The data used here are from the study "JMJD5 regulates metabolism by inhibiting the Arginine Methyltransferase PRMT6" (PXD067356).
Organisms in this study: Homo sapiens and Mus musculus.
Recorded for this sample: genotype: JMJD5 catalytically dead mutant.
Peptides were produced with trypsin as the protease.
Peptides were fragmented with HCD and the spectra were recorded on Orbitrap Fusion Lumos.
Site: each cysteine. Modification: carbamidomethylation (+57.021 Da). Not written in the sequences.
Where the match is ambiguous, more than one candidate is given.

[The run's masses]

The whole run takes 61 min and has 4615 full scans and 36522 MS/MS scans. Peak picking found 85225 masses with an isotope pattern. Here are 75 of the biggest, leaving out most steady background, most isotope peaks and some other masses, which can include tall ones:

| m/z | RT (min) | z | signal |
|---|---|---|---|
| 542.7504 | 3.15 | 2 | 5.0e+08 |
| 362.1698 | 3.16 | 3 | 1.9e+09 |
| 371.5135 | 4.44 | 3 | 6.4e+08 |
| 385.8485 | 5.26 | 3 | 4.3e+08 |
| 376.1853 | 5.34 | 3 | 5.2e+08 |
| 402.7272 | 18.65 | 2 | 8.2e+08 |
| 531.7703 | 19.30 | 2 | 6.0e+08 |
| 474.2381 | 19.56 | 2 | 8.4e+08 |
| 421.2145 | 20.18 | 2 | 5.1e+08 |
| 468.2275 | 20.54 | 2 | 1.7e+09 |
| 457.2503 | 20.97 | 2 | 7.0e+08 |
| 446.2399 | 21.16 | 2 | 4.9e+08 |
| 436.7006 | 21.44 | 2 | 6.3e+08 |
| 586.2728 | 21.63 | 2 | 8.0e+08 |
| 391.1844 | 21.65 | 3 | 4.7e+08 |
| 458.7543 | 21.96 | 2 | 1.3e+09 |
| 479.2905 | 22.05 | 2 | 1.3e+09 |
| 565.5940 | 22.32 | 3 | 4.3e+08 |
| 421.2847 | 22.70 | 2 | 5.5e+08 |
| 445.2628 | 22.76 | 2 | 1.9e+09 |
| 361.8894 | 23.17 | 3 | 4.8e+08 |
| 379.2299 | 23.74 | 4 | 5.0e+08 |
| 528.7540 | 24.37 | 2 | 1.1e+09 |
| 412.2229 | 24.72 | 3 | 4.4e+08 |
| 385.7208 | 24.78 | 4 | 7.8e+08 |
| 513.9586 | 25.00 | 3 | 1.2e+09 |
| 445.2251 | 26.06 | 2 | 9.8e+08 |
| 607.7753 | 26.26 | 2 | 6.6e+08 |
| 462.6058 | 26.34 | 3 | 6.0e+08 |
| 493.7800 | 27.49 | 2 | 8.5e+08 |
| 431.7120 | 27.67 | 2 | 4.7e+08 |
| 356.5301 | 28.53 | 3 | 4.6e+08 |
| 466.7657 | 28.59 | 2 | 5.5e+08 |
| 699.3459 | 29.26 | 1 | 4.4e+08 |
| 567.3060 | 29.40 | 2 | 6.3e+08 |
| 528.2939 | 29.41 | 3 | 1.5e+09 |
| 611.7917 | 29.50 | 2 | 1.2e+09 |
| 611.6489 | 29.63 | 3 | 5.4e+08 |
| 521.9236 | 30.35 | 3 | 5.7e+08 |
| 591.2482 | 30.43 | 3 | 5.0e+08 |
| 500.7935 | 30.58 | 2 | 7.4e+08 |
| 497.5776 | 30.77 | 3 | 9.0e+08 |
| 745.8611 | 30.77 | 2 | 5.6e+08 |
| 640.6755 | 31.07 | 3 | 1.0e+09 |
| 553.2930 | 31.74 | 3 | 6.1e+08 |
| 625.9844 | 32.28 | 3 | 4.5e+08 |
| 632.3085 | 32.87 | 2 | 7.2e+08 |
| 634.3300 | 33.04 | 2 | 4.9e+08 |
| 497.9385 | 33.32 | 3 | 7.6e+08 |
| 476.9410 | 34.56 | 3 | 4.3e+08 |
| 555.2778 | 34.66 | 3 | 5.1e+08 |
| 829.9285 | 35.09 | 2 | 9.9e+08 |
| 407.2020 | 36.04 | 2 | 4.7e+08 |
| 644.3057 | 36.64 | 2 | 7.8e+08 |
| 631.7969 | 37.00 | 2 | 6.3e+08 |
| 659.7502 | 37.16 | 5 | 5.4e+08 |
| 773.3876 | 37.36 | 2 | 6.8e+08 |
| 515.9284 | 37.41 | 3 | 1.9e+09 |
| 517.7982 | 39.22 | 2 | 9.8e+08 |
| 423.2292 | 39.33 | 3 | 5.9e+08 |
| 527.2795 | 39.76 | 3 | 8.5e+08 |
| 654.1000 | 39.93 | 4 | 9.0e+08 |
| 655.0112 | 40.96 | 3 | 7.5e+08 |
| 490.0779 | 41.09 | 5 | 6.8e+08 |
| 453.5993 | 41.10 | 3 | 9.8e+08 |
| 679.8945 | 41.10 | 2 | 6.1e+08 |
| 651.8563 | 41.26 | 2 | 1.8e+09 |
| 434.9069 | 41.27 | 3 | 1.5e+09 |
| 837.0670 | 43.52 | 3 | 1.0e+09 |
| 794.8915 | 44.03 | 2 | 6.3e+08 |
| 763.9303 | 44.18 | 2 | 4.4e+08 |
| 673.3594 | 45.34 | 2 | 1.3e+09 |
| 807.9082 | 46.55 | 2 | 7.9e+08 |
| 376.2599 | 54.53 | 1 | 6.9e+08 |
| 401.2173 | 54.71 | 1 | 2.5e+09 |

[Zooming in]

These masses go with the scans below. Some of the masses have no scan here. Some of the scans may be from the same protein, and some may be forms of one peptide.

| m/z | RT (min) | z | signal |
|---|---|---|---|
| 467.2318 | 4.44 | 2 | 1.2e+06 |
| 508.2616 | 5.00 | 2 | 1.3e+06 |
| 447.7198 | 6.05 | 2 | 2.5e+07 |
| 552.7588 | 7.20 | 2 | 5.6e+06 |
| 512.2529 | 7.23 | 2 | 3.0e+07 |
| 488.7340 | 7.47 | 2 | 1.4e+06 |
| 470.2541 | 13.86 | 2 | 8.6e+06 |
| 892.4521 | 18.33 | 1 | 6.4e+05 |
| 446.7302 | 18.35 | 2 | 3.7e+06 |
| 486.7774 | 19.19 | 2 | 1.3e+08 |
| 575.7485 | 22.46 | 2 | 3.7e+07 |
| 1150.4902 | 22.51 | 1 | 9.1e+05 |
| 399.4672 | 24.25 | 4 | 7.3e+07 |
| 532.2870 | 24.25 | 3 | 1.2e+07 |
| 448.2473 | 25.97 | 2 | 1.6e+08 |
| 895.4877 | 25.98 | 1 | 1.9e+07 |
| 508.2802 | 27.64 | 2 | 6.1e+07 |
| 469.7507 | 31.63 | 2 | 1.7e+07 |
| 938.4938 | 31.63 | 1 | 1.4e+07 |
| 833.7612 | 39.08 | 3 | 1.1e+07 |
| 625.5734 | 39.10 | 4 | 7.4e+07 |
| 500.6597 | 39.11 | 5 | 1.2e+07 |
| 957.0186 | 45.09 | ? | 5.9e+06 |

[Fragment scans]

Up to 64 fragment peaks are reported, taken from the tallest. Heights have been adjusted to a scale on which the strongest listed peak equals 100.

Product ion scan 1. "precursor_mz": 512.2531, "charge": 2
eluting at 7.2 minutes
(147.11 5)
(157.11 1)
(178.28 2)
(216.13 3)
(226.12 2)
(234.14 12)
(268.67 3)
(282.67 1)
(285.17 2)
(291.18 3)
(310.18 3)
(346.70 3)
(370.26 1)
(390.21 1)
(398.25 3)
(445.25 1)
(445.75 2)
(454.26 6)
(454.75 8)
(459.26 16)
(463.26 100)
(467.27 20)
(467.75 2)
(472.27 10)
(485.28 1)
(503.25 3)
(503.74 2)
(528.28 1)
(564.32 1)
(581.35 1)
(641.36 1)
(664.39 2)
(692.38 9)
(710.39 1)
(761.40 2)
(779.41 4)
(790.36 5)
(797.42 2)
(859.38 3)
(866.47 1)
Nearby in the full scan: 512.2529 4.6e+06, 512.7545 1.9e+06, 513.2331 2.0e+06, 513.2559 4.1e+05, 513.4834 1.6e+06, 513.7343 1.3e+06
Labelled peaks:
147.11  y1
216.13  y2-H2O
226.12  PQ internal
234.14  y2
282.67  b5-H3PO4 2+
285.17  b2
346.70  b6-H3PO4 2+
370.26  a3
390.21  b7-H3PO4 2+
398.25  b3
459.26  y4
463.26  precursor-H3PO4 2+
467.27  b4-H3PO4
503.25  precursor-H2O 2+
503.74  precursor-NH3 2+
528.28  y5-H3PO4
564.32  b5-H3PO4
641.36  y6-H3PO4
692.38  b6-H3PO4
779.41  b7-H3PO4
790.36  b6
859.38  b7-H2O
Rank 1: RQLS[Phospho]PQSK - 0.99
Protein: Zinc finger CCCH domain-containing protein 18 (ZC3H18, Q86VM9)

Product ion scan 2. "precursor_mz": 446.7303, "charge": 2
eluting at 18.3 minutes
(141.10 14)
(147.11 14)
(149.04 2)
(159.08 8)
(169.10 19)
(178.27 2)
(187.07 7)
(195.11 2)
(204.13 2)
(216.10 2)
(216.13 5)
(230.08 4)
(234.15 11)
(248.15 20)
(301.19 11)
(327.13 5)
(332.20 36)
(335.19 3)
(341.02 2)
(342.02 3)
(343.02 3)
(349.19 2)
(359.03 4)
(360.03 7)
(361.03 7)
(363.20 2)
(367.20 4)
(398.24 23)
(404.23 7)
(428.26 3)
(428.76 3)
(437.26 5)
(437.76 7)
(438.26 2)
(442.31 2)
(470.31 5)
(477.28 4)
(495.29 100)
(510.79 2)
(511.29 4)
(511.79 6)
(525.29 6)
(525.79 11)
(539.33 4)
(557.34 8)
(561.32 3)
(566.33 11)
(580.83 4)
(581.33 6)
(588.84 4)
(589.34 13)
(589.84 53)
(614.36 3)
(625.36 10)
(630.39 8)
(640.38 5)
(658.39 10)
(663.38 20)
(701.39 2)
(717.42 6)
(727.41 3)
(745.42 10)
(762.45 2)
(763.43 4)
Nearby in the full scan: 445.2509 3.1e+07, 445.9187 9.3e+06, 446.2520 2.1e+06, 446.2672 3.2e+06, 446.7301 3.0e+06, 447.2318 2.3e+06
Labelled peaks:
141.10  PA-CO internal
147.11  y1
169.10  PA internal
195.11  PP internal
204.13  y2
230.08  b2
248.15  y5 2+
301.19  y3
327.13  b3
332.20  y7 2+
349.19  PPPG internal
363.20  PAPP internal
398.24  y4
495.29  y5
566.33  y6
663.38  y7
Rank 1: [Carbamyl]-GEPAPPPGK - 0.85
Protein: Zinc finger CCCH domain-containing protein 18 (ZC3H18, Q86VM9)

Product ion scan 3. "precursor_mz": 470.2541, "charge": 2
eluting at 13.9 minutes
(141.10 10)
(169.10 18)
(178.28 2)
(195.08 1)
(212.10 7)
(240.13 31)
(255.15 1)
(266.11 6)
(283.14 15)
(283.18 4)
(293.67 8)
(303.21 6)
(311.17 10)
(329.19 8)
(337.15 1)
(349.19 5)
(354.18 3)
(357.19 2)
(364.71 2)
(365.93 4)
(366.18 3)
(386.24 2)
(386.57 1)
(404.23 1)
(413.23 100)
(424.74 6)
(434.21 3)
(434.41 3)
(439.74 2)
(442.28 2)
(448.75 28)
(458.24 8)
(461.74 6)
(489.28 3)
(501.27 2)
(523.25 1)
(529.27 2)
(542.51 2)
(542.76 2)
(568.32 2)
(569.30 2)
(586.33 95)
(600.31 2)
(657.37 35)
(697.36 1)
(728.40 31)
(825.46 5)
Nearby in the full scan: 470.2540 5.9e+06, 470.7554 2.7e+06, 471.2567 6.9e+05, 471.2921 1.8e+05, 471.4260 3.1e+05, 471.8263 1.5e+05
Labelled peaks:
141.10  PA-CO internal
169.10  PA internal
212.10  b2
240.13  PAA internal
255.15  a3
283.14  b3
293.67  y5 2+
303.21  y2
311.17  AAPA internal
329.19  y6 2+
354.18  b4
364.71  y7 2+
404.23  y8-H2O 2+
413.23  y8 2+
461.74  precursor-NH3 2+
489.28  y4
523.25  PAAPAD internal
568.32  y5-H2O
569.30  y5-NH3
586.33  y5
657.37  y6
728.40  y7
825.46  y8
Rank 1: [Carbamyl]-APAAPADRK - 0.85
Protein: Zinc finger CCCH domain-containing protein 18 (ZC3H18, Q86VM9)

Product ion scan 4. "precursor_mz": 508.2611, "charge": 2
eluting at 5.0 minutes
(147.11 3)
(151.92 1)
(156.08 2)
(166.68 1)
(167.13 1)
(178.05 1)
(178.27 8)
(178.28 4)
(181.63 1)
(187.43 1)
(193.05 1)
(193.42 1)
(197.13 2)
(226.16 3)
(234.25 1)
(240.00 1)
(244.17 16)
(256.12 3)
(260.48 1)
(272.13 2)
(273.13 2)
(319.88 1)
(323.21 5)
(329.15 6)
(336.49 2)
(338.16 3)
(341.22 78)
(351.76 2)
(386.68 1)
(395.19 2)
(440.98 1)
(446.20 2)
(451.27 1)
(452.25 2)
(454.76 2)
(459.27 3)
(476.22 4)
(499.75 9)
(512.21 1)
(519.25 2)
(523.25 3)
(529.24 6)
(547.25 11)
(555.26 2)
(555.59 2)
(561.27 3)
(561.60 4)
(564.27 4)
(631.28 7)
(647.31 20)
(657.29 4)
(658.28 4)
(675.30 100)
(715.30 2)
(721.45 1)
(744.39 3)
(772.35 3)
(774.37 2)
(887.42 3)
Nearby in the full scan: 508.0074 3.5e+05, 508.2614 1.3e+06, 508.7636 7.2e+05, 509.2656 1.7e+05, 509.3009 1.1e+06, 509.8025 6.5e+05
Labelled peaks:
147.11  y1
226.16  y2-H2O
244.17  y2
272.13  b2
323.21  y3-H2O
329.15  b6-H2O 2+
338.16  b6 2+
341.22  y3
386.68  b7 2+
446.20  b4
451.27  y4-H2O
452.25  y4-NH3
499.75  precursor-NH3 2+
519.25  a5
529.24  b5-H2O
547.25  b5
647.31  a6
657.29  b6-H2O
658.28  b6-NH3
675.30  b6
744.39  y7
772.35  b7
Rank 1: RDSSTQPPK - 0.99
Protein: Zinc finger CCCH domain-containing protein 18 (ZC3H18, Q86VM9)

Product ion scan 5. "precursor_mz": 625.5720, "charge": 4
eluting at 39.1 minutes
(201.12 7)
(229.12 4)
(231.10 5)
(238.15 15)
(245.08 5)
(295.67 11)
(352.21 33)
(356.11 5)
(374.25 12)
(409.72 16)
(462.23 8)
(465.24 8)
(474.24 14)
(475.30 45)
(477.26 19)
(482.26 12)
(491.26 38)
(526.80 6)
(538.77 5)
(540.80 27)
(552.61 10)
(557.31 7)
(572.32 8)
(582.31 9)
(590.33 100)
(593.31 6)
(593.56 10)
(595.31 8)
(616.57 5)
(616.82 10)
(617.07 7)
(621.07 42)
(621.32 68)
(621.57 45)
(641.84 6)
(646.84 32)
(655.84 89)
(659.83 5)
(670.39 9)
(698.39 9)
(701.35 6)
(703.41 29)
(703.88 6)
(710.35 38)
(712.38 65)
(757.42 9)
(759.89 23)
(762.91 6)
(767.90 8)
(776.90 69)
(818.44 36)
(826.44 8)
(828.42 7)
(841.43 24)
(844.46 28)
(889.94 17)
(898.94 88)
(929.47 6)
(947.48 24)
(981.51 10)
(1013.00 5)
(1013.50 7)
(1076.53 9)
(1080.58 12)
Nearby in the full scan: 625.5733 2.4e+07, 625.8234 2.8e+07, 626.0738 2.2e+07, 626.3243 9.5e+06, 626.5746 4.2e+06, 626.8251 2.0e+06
Labelled peaks:
201.12  SL internal
229.12  DL internal
231.10  TE internal
238.15  y4 2+
245.08  ED internal
295.67  y5 2+
352.21  y6 2+
374.25  y3
409.72  y7 2+
465.24  y8-H2O 2+
474.24  y8 2+
475.30  y4
482.26  b9-H2O 2+
491.26  b9 2+
538.77  y9 2+
540.80  b10 2+
552.61  y14 3+
557.31  b5
572.32  y5-H2O
582.31  b11-H2O 2+
590.33  y5
593.31  y21 4+
593.56  y21 4+ isotope
595.31  y10 2+
621.07  precursor-H2O 4+
621.32  precursor-NH3 4+
621.57  precursor-NH3 4+ isotope
646.84  b12-H2O 2+
655.84  b12 2+
659.83  y11 2+
670.39  b6
701.35  y12-H2O 2+
703.41  y6
710.35  y12 2+
712.38  b13 2+
757.42  b7
759.89  y13 2+
767.90  b14-H2O 2+
776.90  b14 2+
818.44  y7
826.44  b8-H2O
828.42  y14 2+
841.43  b15 2+
844.46  b8
889.94  b16-H2O 2+
898.94  b16 2+
929.47  y8-H2O
947.48  y8
981.51  b9
1013.00  b18 2+
1013.50  b18 2+ isotope
1076.53  y9
1080.58  b10
Rank 1: ERLASLSSHVTELEEDLDTARK - 0.99
Protein: Liprin-alpha-1 (PPFIA1, Q13136)

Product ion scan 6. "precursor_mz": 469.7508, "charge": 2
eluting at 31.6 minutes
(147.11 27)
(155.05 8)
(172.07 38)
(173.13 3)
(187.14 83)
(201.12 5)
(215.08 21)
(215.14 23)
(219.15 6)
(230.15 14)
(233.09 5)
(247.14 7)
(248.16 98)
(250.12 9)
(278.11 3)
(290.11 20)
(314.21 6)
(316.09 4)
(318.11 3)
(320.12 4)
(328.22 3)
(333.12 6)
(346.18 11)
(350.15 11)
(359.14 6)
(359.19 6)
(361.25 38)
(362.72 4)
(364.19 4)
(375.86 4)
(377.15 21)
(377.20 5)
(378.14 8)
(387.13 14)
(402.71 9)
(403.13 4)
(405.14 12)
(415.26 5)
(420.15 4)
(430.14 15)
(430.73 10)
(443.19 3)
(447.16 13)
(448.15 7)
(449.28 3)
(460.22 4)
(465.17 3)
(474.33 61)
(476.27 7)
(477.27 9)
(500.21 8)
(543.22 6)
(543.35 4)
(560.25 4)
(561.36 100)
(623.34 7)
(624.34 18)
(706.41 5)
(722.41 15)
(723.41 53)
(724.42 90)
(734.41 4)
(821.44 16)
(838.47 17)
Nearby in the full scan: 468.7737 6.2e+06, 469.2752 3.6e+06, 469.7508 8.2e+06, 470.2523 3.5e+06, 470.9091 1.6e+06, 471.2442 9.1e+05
Labelled peaks:
147.11  y1
173.13  SL-CO internal
187.14  IT-CO internal
201.12  SL internal
215.08  b2
215.14  IT internal
230.15  y2-H2O
248.16  y2
250.12  NY-CO internal
278.11  NY internal
314.21  SLI internal
328.22  LIT internal
346.18  YSL-H2O internal
350.15  a3
361.25  y3
362.72  y6 2+
364.19  YSL internal
378.14  b3
415.26  SLIT internal
447.16  b4-H2O
448.15  b4-NH3
465.17  b4
474.33  y4
477.27  YSLI internal
543.35  y5-H2O
560.25  b5-H2O
561.36  y5
706.41  y6-H2O
724.42  y6
821.44  y7-NH3
838.47  y7
Rank 1: [Carbamyl]-GNYSLITK - 0.90
Protein: Zinc finger CCCH domain-containing protein 18 (ZC3H18, Q86VM9)

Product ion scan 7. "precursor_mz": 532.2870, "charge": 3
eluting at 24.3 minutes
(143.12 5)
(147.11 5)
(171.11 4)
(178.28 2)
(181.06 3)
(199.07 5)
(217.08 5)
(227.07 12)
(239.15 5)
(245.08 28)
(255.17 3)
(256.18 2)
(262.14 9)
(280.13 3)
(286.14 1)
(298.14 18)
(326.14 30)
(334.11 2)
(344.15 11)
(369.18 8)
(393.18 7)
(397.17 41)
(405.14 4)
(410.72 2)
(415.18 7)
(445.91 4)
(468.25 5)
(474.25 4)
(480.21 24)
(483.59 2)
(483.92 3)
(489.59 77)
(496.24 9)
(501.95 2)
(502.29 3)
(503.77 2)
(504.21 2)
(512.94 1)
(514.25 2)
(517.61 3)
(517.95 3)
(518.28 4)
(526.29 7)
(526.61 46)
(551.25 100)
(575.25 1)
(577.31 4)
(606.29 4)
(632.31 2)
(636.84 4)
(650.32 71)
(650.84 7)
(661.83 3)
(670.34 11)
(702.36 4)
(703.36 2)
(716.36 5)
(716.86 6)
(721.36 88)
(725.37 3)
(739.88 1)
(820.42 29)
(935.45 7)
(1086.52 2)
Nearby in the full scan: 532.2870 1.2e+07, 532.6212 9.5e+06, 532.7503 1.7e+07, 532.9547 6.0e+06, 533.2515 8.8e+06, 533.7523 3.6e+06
Labelled peaks:
147.11  y1
239.15  b2-NH3
255.17  b4 2+
256.18  b2
503.77  b8-NH3 2+
526.29  precursor-H2O 3+
526.61  precursor-NH3 3+
577.31  b9-NH3 2+
650.84  b10-NH3 2+
661.83  y10-NH3 2+
670.34  y10 2+
716.36  b11-NH3 2+
716.86  b11-NH3 2+ isotope
739.88  y11-NH3 2+
1086.52  y8
Rank 1: VRPRPTCRFFMK - 0.90
Protein: Zinc finger CCCH domain-containing protein 18 (ZC3H18, Q86VM9)
Probably mixed in: EDVAVASMDK [z=2] - b2 245.08, y2 262.14, b3 344.15, y3 393.18, b4 415.18, y4 480.21, b5 514.25, y5 551.25, y6 650.32, y7 721.36, y8 820.42, y9 935.45

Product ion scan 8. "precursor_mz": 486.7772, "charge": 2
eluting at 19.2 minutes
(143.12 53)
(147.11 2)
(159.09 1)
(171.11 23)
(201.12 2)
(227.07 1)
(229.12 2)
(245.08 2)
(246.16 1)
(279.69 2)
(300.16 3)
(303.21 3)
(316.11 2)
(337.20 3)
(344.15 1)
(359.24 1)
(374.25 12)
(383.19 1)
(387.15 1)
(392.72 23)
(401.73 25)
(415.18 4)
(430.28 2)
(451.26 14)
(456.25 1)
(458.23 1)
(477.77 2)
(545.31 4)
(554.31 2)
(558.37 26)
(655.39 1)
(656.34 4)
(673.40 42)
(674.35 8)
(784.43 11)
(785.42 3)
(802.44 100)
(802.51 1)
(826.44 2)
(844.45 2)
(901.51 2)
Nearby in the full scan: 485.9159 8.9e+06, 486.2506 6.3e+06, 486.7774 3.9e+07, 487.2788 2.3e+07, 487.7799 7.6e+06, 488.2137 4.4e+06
Labelled peaks:
143.12  a2
147.11  y1
171.11  b2
201.12  VE-CO internal
227.07  ED-H2O internal
229.12  VE internal
245.08  ED internal
279.69  y5 2+
300.16  b3
303.21  y2
316.11  EDA internal
337.20  y6 2+
344.15  VED internal
374.25  y3
392.72  y7-H2O 2+
401.73  y7 2+
415.18  b4
451.26  y8 2+
477.77  precursor-H2O 2+
558.37  y5
655.39  y6-H2O
673.40  y6
784.43  y7-H2O
785.42  y7-NH3
802.44  y7
826.44  b8
901.51  y8
Rank 1: AVEDAIARK - 0.99
Protein: Zinc finger CCCH domain-containing protein 18 (ZC3H18, Q86VM9)

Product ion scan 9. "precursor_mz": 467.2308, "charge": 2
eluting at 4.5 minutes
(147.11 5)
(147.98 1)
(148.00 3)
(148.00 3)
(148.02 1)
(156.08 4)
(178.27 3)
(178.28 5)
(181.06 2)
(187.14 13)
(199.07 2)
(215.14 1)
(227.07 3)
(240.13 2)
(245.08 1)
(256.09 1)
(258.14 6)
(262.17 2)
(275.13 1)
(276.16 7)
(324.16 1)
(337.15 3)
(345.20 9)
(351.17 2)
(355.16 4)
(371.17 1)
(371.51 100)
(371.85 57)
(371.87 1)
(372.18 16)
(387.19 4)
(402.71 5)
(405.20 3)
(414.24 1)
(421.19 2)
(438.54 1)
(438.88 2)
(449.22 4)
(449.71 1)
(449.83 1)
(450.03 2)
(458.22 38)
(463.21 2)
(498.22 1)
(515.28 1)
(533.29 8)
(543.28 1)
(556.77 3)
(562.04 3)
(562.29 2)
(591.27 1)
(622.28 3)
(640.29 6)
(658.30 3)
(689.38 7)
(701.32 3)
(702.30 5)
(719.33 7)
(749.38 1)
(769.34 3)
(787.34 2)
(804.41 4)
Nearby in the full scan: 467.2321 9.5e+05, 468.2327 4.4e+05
Labelled peaks:
147.11  y1
227.07  b2-H2O
245.08  b2
258.14  y2-H2O
276.16  y2
345.20  y6 2+
387.19  y3-H2O
402.71  y7 2+
405.20  y3
414.24  GVKE internal
458.22  precursor-H2O 2+
515.28  y4-H2O
533.29  y4
640.29  b6-H2O
658.30  b6
689.38  y6
769.34  b7-H2O
787.34  b7
804.41  y7
Rank 1: EDGVKEEK - 0.99
Protein: Zinc finger CCCH domain-containing protein 18 (ZC3H18, Q86VM9)

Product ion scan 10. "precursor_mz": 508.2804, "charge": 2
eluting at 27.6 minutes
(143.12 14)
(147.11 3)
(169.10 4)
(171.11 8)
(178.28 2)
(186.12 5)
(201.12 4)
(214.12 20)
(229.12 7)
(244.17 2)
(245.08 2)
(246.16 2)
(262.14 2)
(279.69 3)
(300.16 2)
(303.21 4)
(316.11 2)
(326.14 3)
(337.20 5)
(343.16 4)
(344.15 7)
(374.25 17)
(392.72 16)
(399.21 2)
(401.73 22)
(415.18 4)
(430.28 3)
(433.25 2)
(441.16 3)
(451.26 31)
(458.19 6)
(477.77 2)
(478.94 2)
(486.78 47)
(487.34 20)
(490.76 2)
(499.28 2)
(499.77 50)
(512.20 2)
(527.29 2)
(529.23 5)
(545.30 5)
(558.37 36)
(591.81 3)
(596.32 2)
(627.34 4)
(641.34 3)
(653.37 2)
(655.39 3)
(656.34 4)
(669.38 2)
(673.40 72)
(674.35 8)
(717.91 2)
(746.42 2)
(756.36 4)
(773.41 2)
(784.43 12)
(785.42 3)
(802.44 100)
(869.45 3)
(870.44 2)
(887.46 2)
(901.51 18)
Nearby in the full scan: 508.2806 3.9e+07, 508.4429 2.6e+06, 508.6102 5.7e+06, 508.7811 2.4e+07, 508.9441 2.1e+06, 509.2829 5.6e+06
Compared with scan 8, the neutral mass is about 43.01 Da heavier. Shared peaks include scan 8's y5, y5 2+, y6, y6 2+, y7, y7 2+, y8 and y8 2+. Shifted by that mass: that scan's b2 to 214.12, b3 to 343.16, b4 to 458.19, b8 to 869.45.
Labelled peaks:
147.11  y1
186.12  a2
201.12  VE-CO internal
214.12  b2
229.12  VE internal
245.08  ED internal
279.69  y5 2+
300.16  DAI internal
303.21  y2
316.11  EDA internal
326.14  VED-H2O internal
337.20  y6 2+
343.16  b3
344.15  VED internal
374.25  y3
392.72  y7-H2O 2+
401.73  y7 2+
415.18  VEDA internal
451.26  y8 2+
458.19  b4
487.34  y4
499.28  precursor-H2O 2+
499.77  precursor-NH3 2+
529.23  b5
558.37  y5
655.39  y6-H2O
673.40  y6
784.43  y7-H2O
785.42  y7-NH3
802.44  y7
869.45  b8
901.51  y8
Rank 1: [Carbamyl]-AVEDAIARK - 0.75
Protein: Zinc finger CCCH domain-containing protein 18 (ZC3H18, Q86VM9), if the peptide is right

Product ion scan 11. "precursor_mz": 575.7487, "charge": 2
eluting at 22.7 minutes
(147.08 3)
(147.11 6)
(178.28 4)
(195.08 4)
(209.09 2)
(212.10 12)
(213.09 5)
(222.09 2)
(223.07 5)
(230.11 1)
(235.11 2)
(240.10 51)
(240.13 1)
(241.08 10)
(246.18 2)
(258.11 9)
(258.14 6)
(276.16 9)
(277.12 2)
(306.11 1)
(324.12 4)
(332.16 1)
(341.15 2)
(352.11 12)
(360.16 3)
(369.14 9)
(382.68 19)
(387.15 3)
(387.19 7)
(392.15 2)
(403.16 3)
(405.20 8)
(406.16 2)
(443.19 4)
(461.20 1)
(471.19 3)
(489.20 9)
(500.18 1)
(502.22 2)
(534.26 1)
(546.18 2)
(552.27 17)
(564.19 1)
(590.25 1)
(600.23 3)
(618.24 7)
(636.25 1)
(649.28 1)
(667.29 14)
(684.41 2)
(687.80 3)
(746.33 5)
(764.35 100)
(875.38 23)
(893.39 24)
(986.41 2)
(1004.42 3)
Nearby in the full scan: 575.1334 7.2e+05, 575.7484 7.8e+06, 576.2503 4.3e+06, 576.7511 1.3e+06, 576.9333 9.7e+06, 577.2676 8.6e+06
Labelled peaks:
147.11  y1
213.09  PD internal
230.11  a2
240.10  b2-H2O
241.08  b2-NH3
258.11  b2
258.14  y2-H2O
276.16  y2
277.12  FE internal
360.16  PDF internal
369.14  b3-H2O
382.68  y6 2+
387.15  b3
387.19  y3-H2O
392.15  DFE internal
405.20  y3
406.16  FEE internal
489.20  EPDF internal
502.22  y8-H2O 2+
534.26  y4-H2O
552.27  y4
618.24  PDFEE internal
649.28  y5-H2O
667.29  y5
746.33  y6-H2O
764.35  y6
875.38  y7-H2O
893.39  y7
1004.42  y8-NH3
Rank 1: EQEPDFEEK - 0.99
Protein: Zinc finger CCCH domain-containing protein 18 (ZC3H18, Q86VM9)

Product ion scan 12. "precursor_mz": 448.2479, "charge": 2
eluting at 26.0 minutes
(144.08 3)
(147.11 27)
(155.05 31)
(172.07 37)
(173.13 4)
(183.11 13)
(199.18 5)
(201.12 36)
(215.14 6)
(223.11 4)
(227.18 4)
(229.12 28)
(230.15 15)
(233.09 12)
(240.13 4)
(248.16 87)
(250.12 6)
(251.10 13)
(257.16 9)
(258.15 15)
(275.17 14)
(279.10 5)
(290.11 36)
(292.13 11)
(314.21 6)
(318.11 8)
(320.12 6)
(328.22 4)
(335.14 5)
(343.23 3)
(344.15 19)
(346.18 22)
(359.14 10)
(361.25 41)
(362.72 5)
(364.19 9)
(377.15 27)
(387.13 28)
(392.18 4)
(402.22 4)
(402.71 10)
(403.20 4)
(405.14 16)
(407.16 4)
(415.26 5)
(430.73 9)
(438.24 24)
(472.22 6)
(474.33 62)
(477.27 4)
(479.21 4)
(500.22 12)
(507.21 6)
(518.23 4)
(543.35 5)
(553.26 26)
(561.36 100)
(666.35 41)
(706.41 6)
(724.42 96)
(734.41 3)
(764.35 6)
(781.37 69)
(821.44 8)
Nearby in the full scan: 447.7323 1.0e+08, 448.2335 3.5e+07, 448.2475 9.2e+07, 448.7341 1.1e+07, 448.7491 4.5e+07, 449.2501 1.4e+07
Relative to scan 6, this peptide measures about 43.01 Da lighter. Shared peaks include that scan's y1, y2, y3, y4, y5, y6 and y6 2+. Moved by the same mass: scan 6's b2 to 172.07, b3 to 335.14.
Labelled peaks:
144.08  a2
147.11  y1
155.05  b2-NH3
172.07  b2
173.13  SL-CO internal
183.11  SL-H2O internal
199.18  LI-CO internal
201.12  SL internal
215.14  IT internal
223.11  YS-CO internal
227.18  LI internal
230.15  y2-H2O
233.09  YS-H2O internal
248.16  y2
251.10  YS internal
314.21  SLI internal
318.11  b3-NH3
328.22  LIT internal
335.14  b3
343.23  y3-H2O
346.18  YSL-H2O internal
361.25  y3
362.72  y6 2+
364.19  YSL internal
405.14  b4-NH3
415.26  SLIT internal
474.33  y4
477.27  YSLI internal
518.23  b5-NH3
543.35  y5-H2O
561.36  y5
706.41  y6-H2O
724.42  y6
821.44  y7-NH3
Rank 1: GNYSLITK - 0.99
Protein: Zinc finger CCCH domain-containing protein 18 (ZC3H18, Q86VM9)
Probably mixed in: IDIDYQK [z=2] - b2 229.12, y2 275.17, y3 438.24, y4 553.26, y5 666.35, y6 781.37

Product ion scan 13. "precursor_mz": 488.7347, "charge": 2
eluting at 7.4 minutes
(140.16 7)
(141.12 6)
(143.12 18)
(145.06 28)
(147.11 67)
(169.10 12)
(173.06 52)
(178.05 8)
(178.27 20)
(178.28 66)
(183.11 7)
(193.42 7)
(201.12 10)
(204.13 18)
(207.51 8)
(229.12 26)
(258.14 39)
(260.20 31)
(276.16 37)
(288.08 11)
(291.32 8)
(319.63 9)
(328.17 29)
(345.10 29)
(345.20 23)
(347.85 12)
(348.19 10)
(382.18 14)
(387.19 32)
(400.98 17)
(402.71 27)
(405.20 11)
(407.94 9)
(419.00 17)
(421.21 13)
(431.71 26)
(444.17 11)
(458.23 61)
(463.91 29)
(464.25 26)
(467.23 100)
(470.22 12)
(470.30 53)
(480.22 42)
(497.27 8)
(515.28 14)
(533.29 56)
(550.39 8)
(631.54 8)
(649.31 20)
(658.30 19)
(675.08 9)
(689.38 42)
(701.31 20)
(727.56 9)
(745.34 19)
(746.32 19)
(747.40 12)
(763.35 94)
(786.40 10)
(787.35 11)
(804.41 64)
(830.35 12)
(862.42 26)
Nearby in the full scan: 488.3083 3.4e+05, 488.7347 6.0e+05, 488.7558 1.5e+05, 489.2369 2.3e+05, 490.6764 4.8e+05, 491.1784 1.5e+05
Relative to scan 9, this peptide measures about 43.01 Da heavier. Shared peaks include scan 9's y1, y2, y3, y4, y6, y6 2+, y7 and y7 2+. Shifted by that mass: that scan's b2 to 288.08, b6 to 701.31, b7 to 830.35.
Labelled peaks:
145.06  a1
147.11  y1
173.06  b1
258.14  y2-H2O
276.16  y2
288.08  b2
345.10  b3
345.20  y6 2+
387.19  y3-H2O
402.71  y7 2+
405.20  y3
444.17  b4
480.22  precursor-NH3 2+
515.28  y4-H2O
533.29  y4
689.38  y6
701.31  b6
786.40  y7-H2O
804.41  y7
830.35  b7
Rank 1: [Carbamyl]-EDGVKEEK - 0.90
Protein: Zinc finger CCCH domain-containing protein 18 (ZC3H18, Q86VM9)

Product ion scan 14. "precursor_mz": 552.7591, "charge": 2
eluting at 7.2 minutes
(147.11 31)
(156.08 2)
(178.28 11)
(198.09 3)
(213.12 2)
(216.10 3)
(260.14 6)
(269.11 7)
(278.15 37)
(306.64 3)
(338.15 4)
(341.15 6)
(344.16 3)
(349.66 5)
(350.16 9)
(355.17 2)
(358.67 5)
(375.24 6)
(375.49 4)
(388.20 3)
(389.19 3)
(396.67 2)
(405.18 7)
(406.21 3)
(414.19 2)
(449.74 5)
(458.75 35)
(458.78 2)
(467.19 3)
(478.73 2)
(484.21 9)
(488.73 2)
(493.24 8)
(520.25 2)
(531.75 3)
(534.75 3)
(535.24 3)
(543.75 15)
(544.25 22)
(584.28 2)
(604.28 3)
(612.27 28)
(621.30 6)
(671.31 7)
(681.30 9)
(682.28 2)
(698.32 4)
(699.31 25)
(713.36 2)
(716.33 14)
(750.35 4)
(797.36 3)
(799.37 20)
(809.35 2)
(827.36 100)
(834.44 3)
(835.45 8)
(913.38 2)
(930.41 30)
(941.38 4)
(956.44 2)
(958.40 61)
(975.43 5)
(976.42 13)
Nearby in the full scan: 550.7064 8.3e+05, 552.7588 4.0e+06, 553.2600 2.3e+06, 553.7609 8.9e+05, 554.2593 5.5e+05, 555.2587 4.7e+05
Labelled peaks:
147.11  y1
198.09  QS-H2O internal
216.10  QS internal
260.14  y2-H2O
278.15  y2
306.64  b5 2+
338.15  b3-NH3
341.15  b6-H2O 2+
350.16  b6 2+
355.17  b3
388.20  y3-H2O
389.19  y3-NH3
405.18  b7-H2O 2+
406.21  y3
414.19  b7 2+
467.19  b4-NH3
484.21  b4
488.73  y8-NH3 2+
493.24  y4
543.75  precursor-H2O 2+
544.25  precursor-NH3 2+
584.28  a5
604.28  y5-NH3
612.27  b5
621.30  y5
671.31  a6
681.30  b6-H2O
682.28  b6-NH3
699.31  b6
750.35  y6
799.37  a7
809.35  b7-H2O
827.36  b7
930.41  a8
941.38  b8-NH3
958.40  b8
Rank 1: [Gln->pyro-Glu]-QSREQSQMK - 0.99
Protein: Liprin-alpha-1 (PPFIA1, Q13136)

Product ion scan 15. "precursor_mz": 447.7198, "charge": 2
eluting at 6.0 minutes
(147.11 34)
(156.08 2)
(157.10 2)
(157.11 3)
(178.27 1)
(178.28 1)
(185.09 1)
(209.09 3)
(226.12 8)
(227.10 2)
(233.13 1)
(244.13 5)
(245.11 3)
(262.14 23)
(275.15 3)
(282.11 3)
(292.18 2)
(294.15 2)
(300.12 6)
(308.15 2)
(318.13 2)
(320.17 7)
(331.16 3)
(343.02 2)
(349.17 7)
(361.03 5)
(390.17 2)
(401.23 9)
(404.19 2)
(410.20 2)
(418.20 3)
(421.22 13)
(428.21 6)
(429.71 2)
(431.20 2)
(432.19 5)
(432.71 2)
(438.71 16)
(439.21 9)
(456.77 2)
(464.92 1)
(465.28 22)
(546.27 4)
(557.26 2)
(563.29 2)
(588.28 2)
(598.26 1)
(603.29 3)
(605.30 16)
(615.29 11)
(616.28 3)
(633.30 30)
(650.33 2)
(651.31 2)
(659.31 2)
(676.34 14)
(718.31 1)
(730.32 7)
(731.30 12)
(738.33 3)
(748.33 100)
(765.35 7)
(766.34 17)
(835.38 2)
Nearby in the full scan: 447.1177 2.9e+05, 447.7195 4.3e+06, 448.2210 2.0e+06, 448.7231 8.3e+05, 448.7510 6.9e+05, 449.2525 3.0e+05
Labelled peaks:
147.11  y1
157.10  PS-CO internal
185.09  PS internal
209.09  EP-H2O internal
227.10  EP internal
244.13  y2-H2O
245.11  y2-NH3
262.14  y2
282.11  PSD-H2O internal
292.18  a2
300.12  PSD internal
308.15  b5-H2O 2+
320.17  b2
331.16  y3-H2O
349.17  y3
390.17  YEP internal
421.22  a3
428.21  y4-H2O
431.20  b3-H2O
432.19  b3-NH3
438.71  precursor-H2O 2+
439.21  precursor-NH3 2+
546.27  b4
557.26  y5-H2O
605.30  a5
615.29  b5-H2O
616.28  b5-NH3
633.30  b5
730.32  b6-H2O
731.30  b6-NH3
738.33  y6
748.33  b6
Rank 1: RYEPSDK - 0.99
Protein: Zinc finger CCCH domain-containing protein 18 (ZC3H18, Q86VM9)

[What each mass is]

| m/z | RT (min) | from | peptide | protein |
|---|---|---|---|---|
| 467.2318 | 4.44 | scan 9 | EDGVKEEK | ZC3H18 |
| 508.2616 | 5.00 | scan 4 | RDSSTQPPK | ZC3H18 |
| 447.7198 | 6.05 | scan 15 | RYEPSDK | ZC3H18 |
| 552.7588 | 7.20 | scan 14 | [Gln->pyro-Glu]-QSREQSQMK | PPFIA1 |
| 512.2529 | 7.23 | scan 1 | RQLS[Phospho]PQSK | ZC3H18 |
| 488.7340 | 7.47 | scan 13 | [Carbamyl]-EDGVKEEK | ZC3H18 |
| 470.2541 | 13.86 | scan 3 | [Carbamyl]-APAAPADRK | ZC3H18 |
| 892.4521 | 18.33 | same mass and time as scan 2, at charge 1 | [Carbamyl]-GEPAPPPGK | ZC3H18 |
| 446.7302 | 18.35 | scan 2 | [Carbamyl]-GEPAPPPGK | ZC3H18 |
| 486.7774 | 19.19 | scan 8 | AVEDAIARK | ZC3H18 |
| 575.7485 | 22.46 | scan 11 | EQEPDFEEK | ZC3H18 |
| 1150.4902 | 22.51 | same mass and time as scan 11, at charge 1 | EQEPDFEEK | ZC3H18 |
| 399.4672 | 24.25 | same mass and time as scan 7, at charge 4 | VRPRPTCRFFMK | ZC3H18 |
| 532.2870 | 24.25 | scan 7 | VRPRPTCRFFMK | ZC3H18 |
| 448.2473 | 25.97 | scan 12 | GNYSLITK | ZC3H18 |
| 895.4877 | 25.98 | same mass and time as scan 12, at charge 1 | GNYSLITK | ZC3H18 |
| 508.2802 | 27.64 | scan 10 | [Carbamyl]-AVEDAIARK (uncertain) | ZC3H18, if the peptide is right |
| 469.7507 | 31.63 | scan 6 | [Carbamyl]-GNYSLITK | ZC3H18 |
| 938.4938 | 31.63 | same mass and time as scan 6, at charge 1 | [Carbamyl]-GNYSLITK | ZC3H18 |
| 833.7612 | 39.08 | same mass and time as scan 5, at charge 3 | ERLASLSSHVTELEEDLDTARK | PPFIA1 |
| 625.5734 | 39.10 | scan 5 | ERLASLSSHVTELEEDLDTARK | PPFIA1 |
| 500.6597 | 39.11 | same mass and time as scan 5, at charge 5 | ERLASLSSHVTELEEDLDTARK | PPFIA1 |
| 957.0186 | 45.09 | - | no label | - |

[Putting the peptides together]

- Scans 1, 2, 3, 4, 6, 7, 8, 9, 11, 12, 13 and 15: 10 peptides of Zinc finger CCCH domain-containing protein 18 (ZC3H18, Q86VM9). These scans cover residues 218-229, 249-256, 320-328, 623-631, 762-769, 772-780, 832-838, 881-897 and 937-945 of its 953 residues. Scan 10 may belong here too.
- Scans 5 and 14: 2 peptides of Liprin-alpha-1 (PPFIA1, Q13136). These scans cover residues 262-292 of its 1202 residues.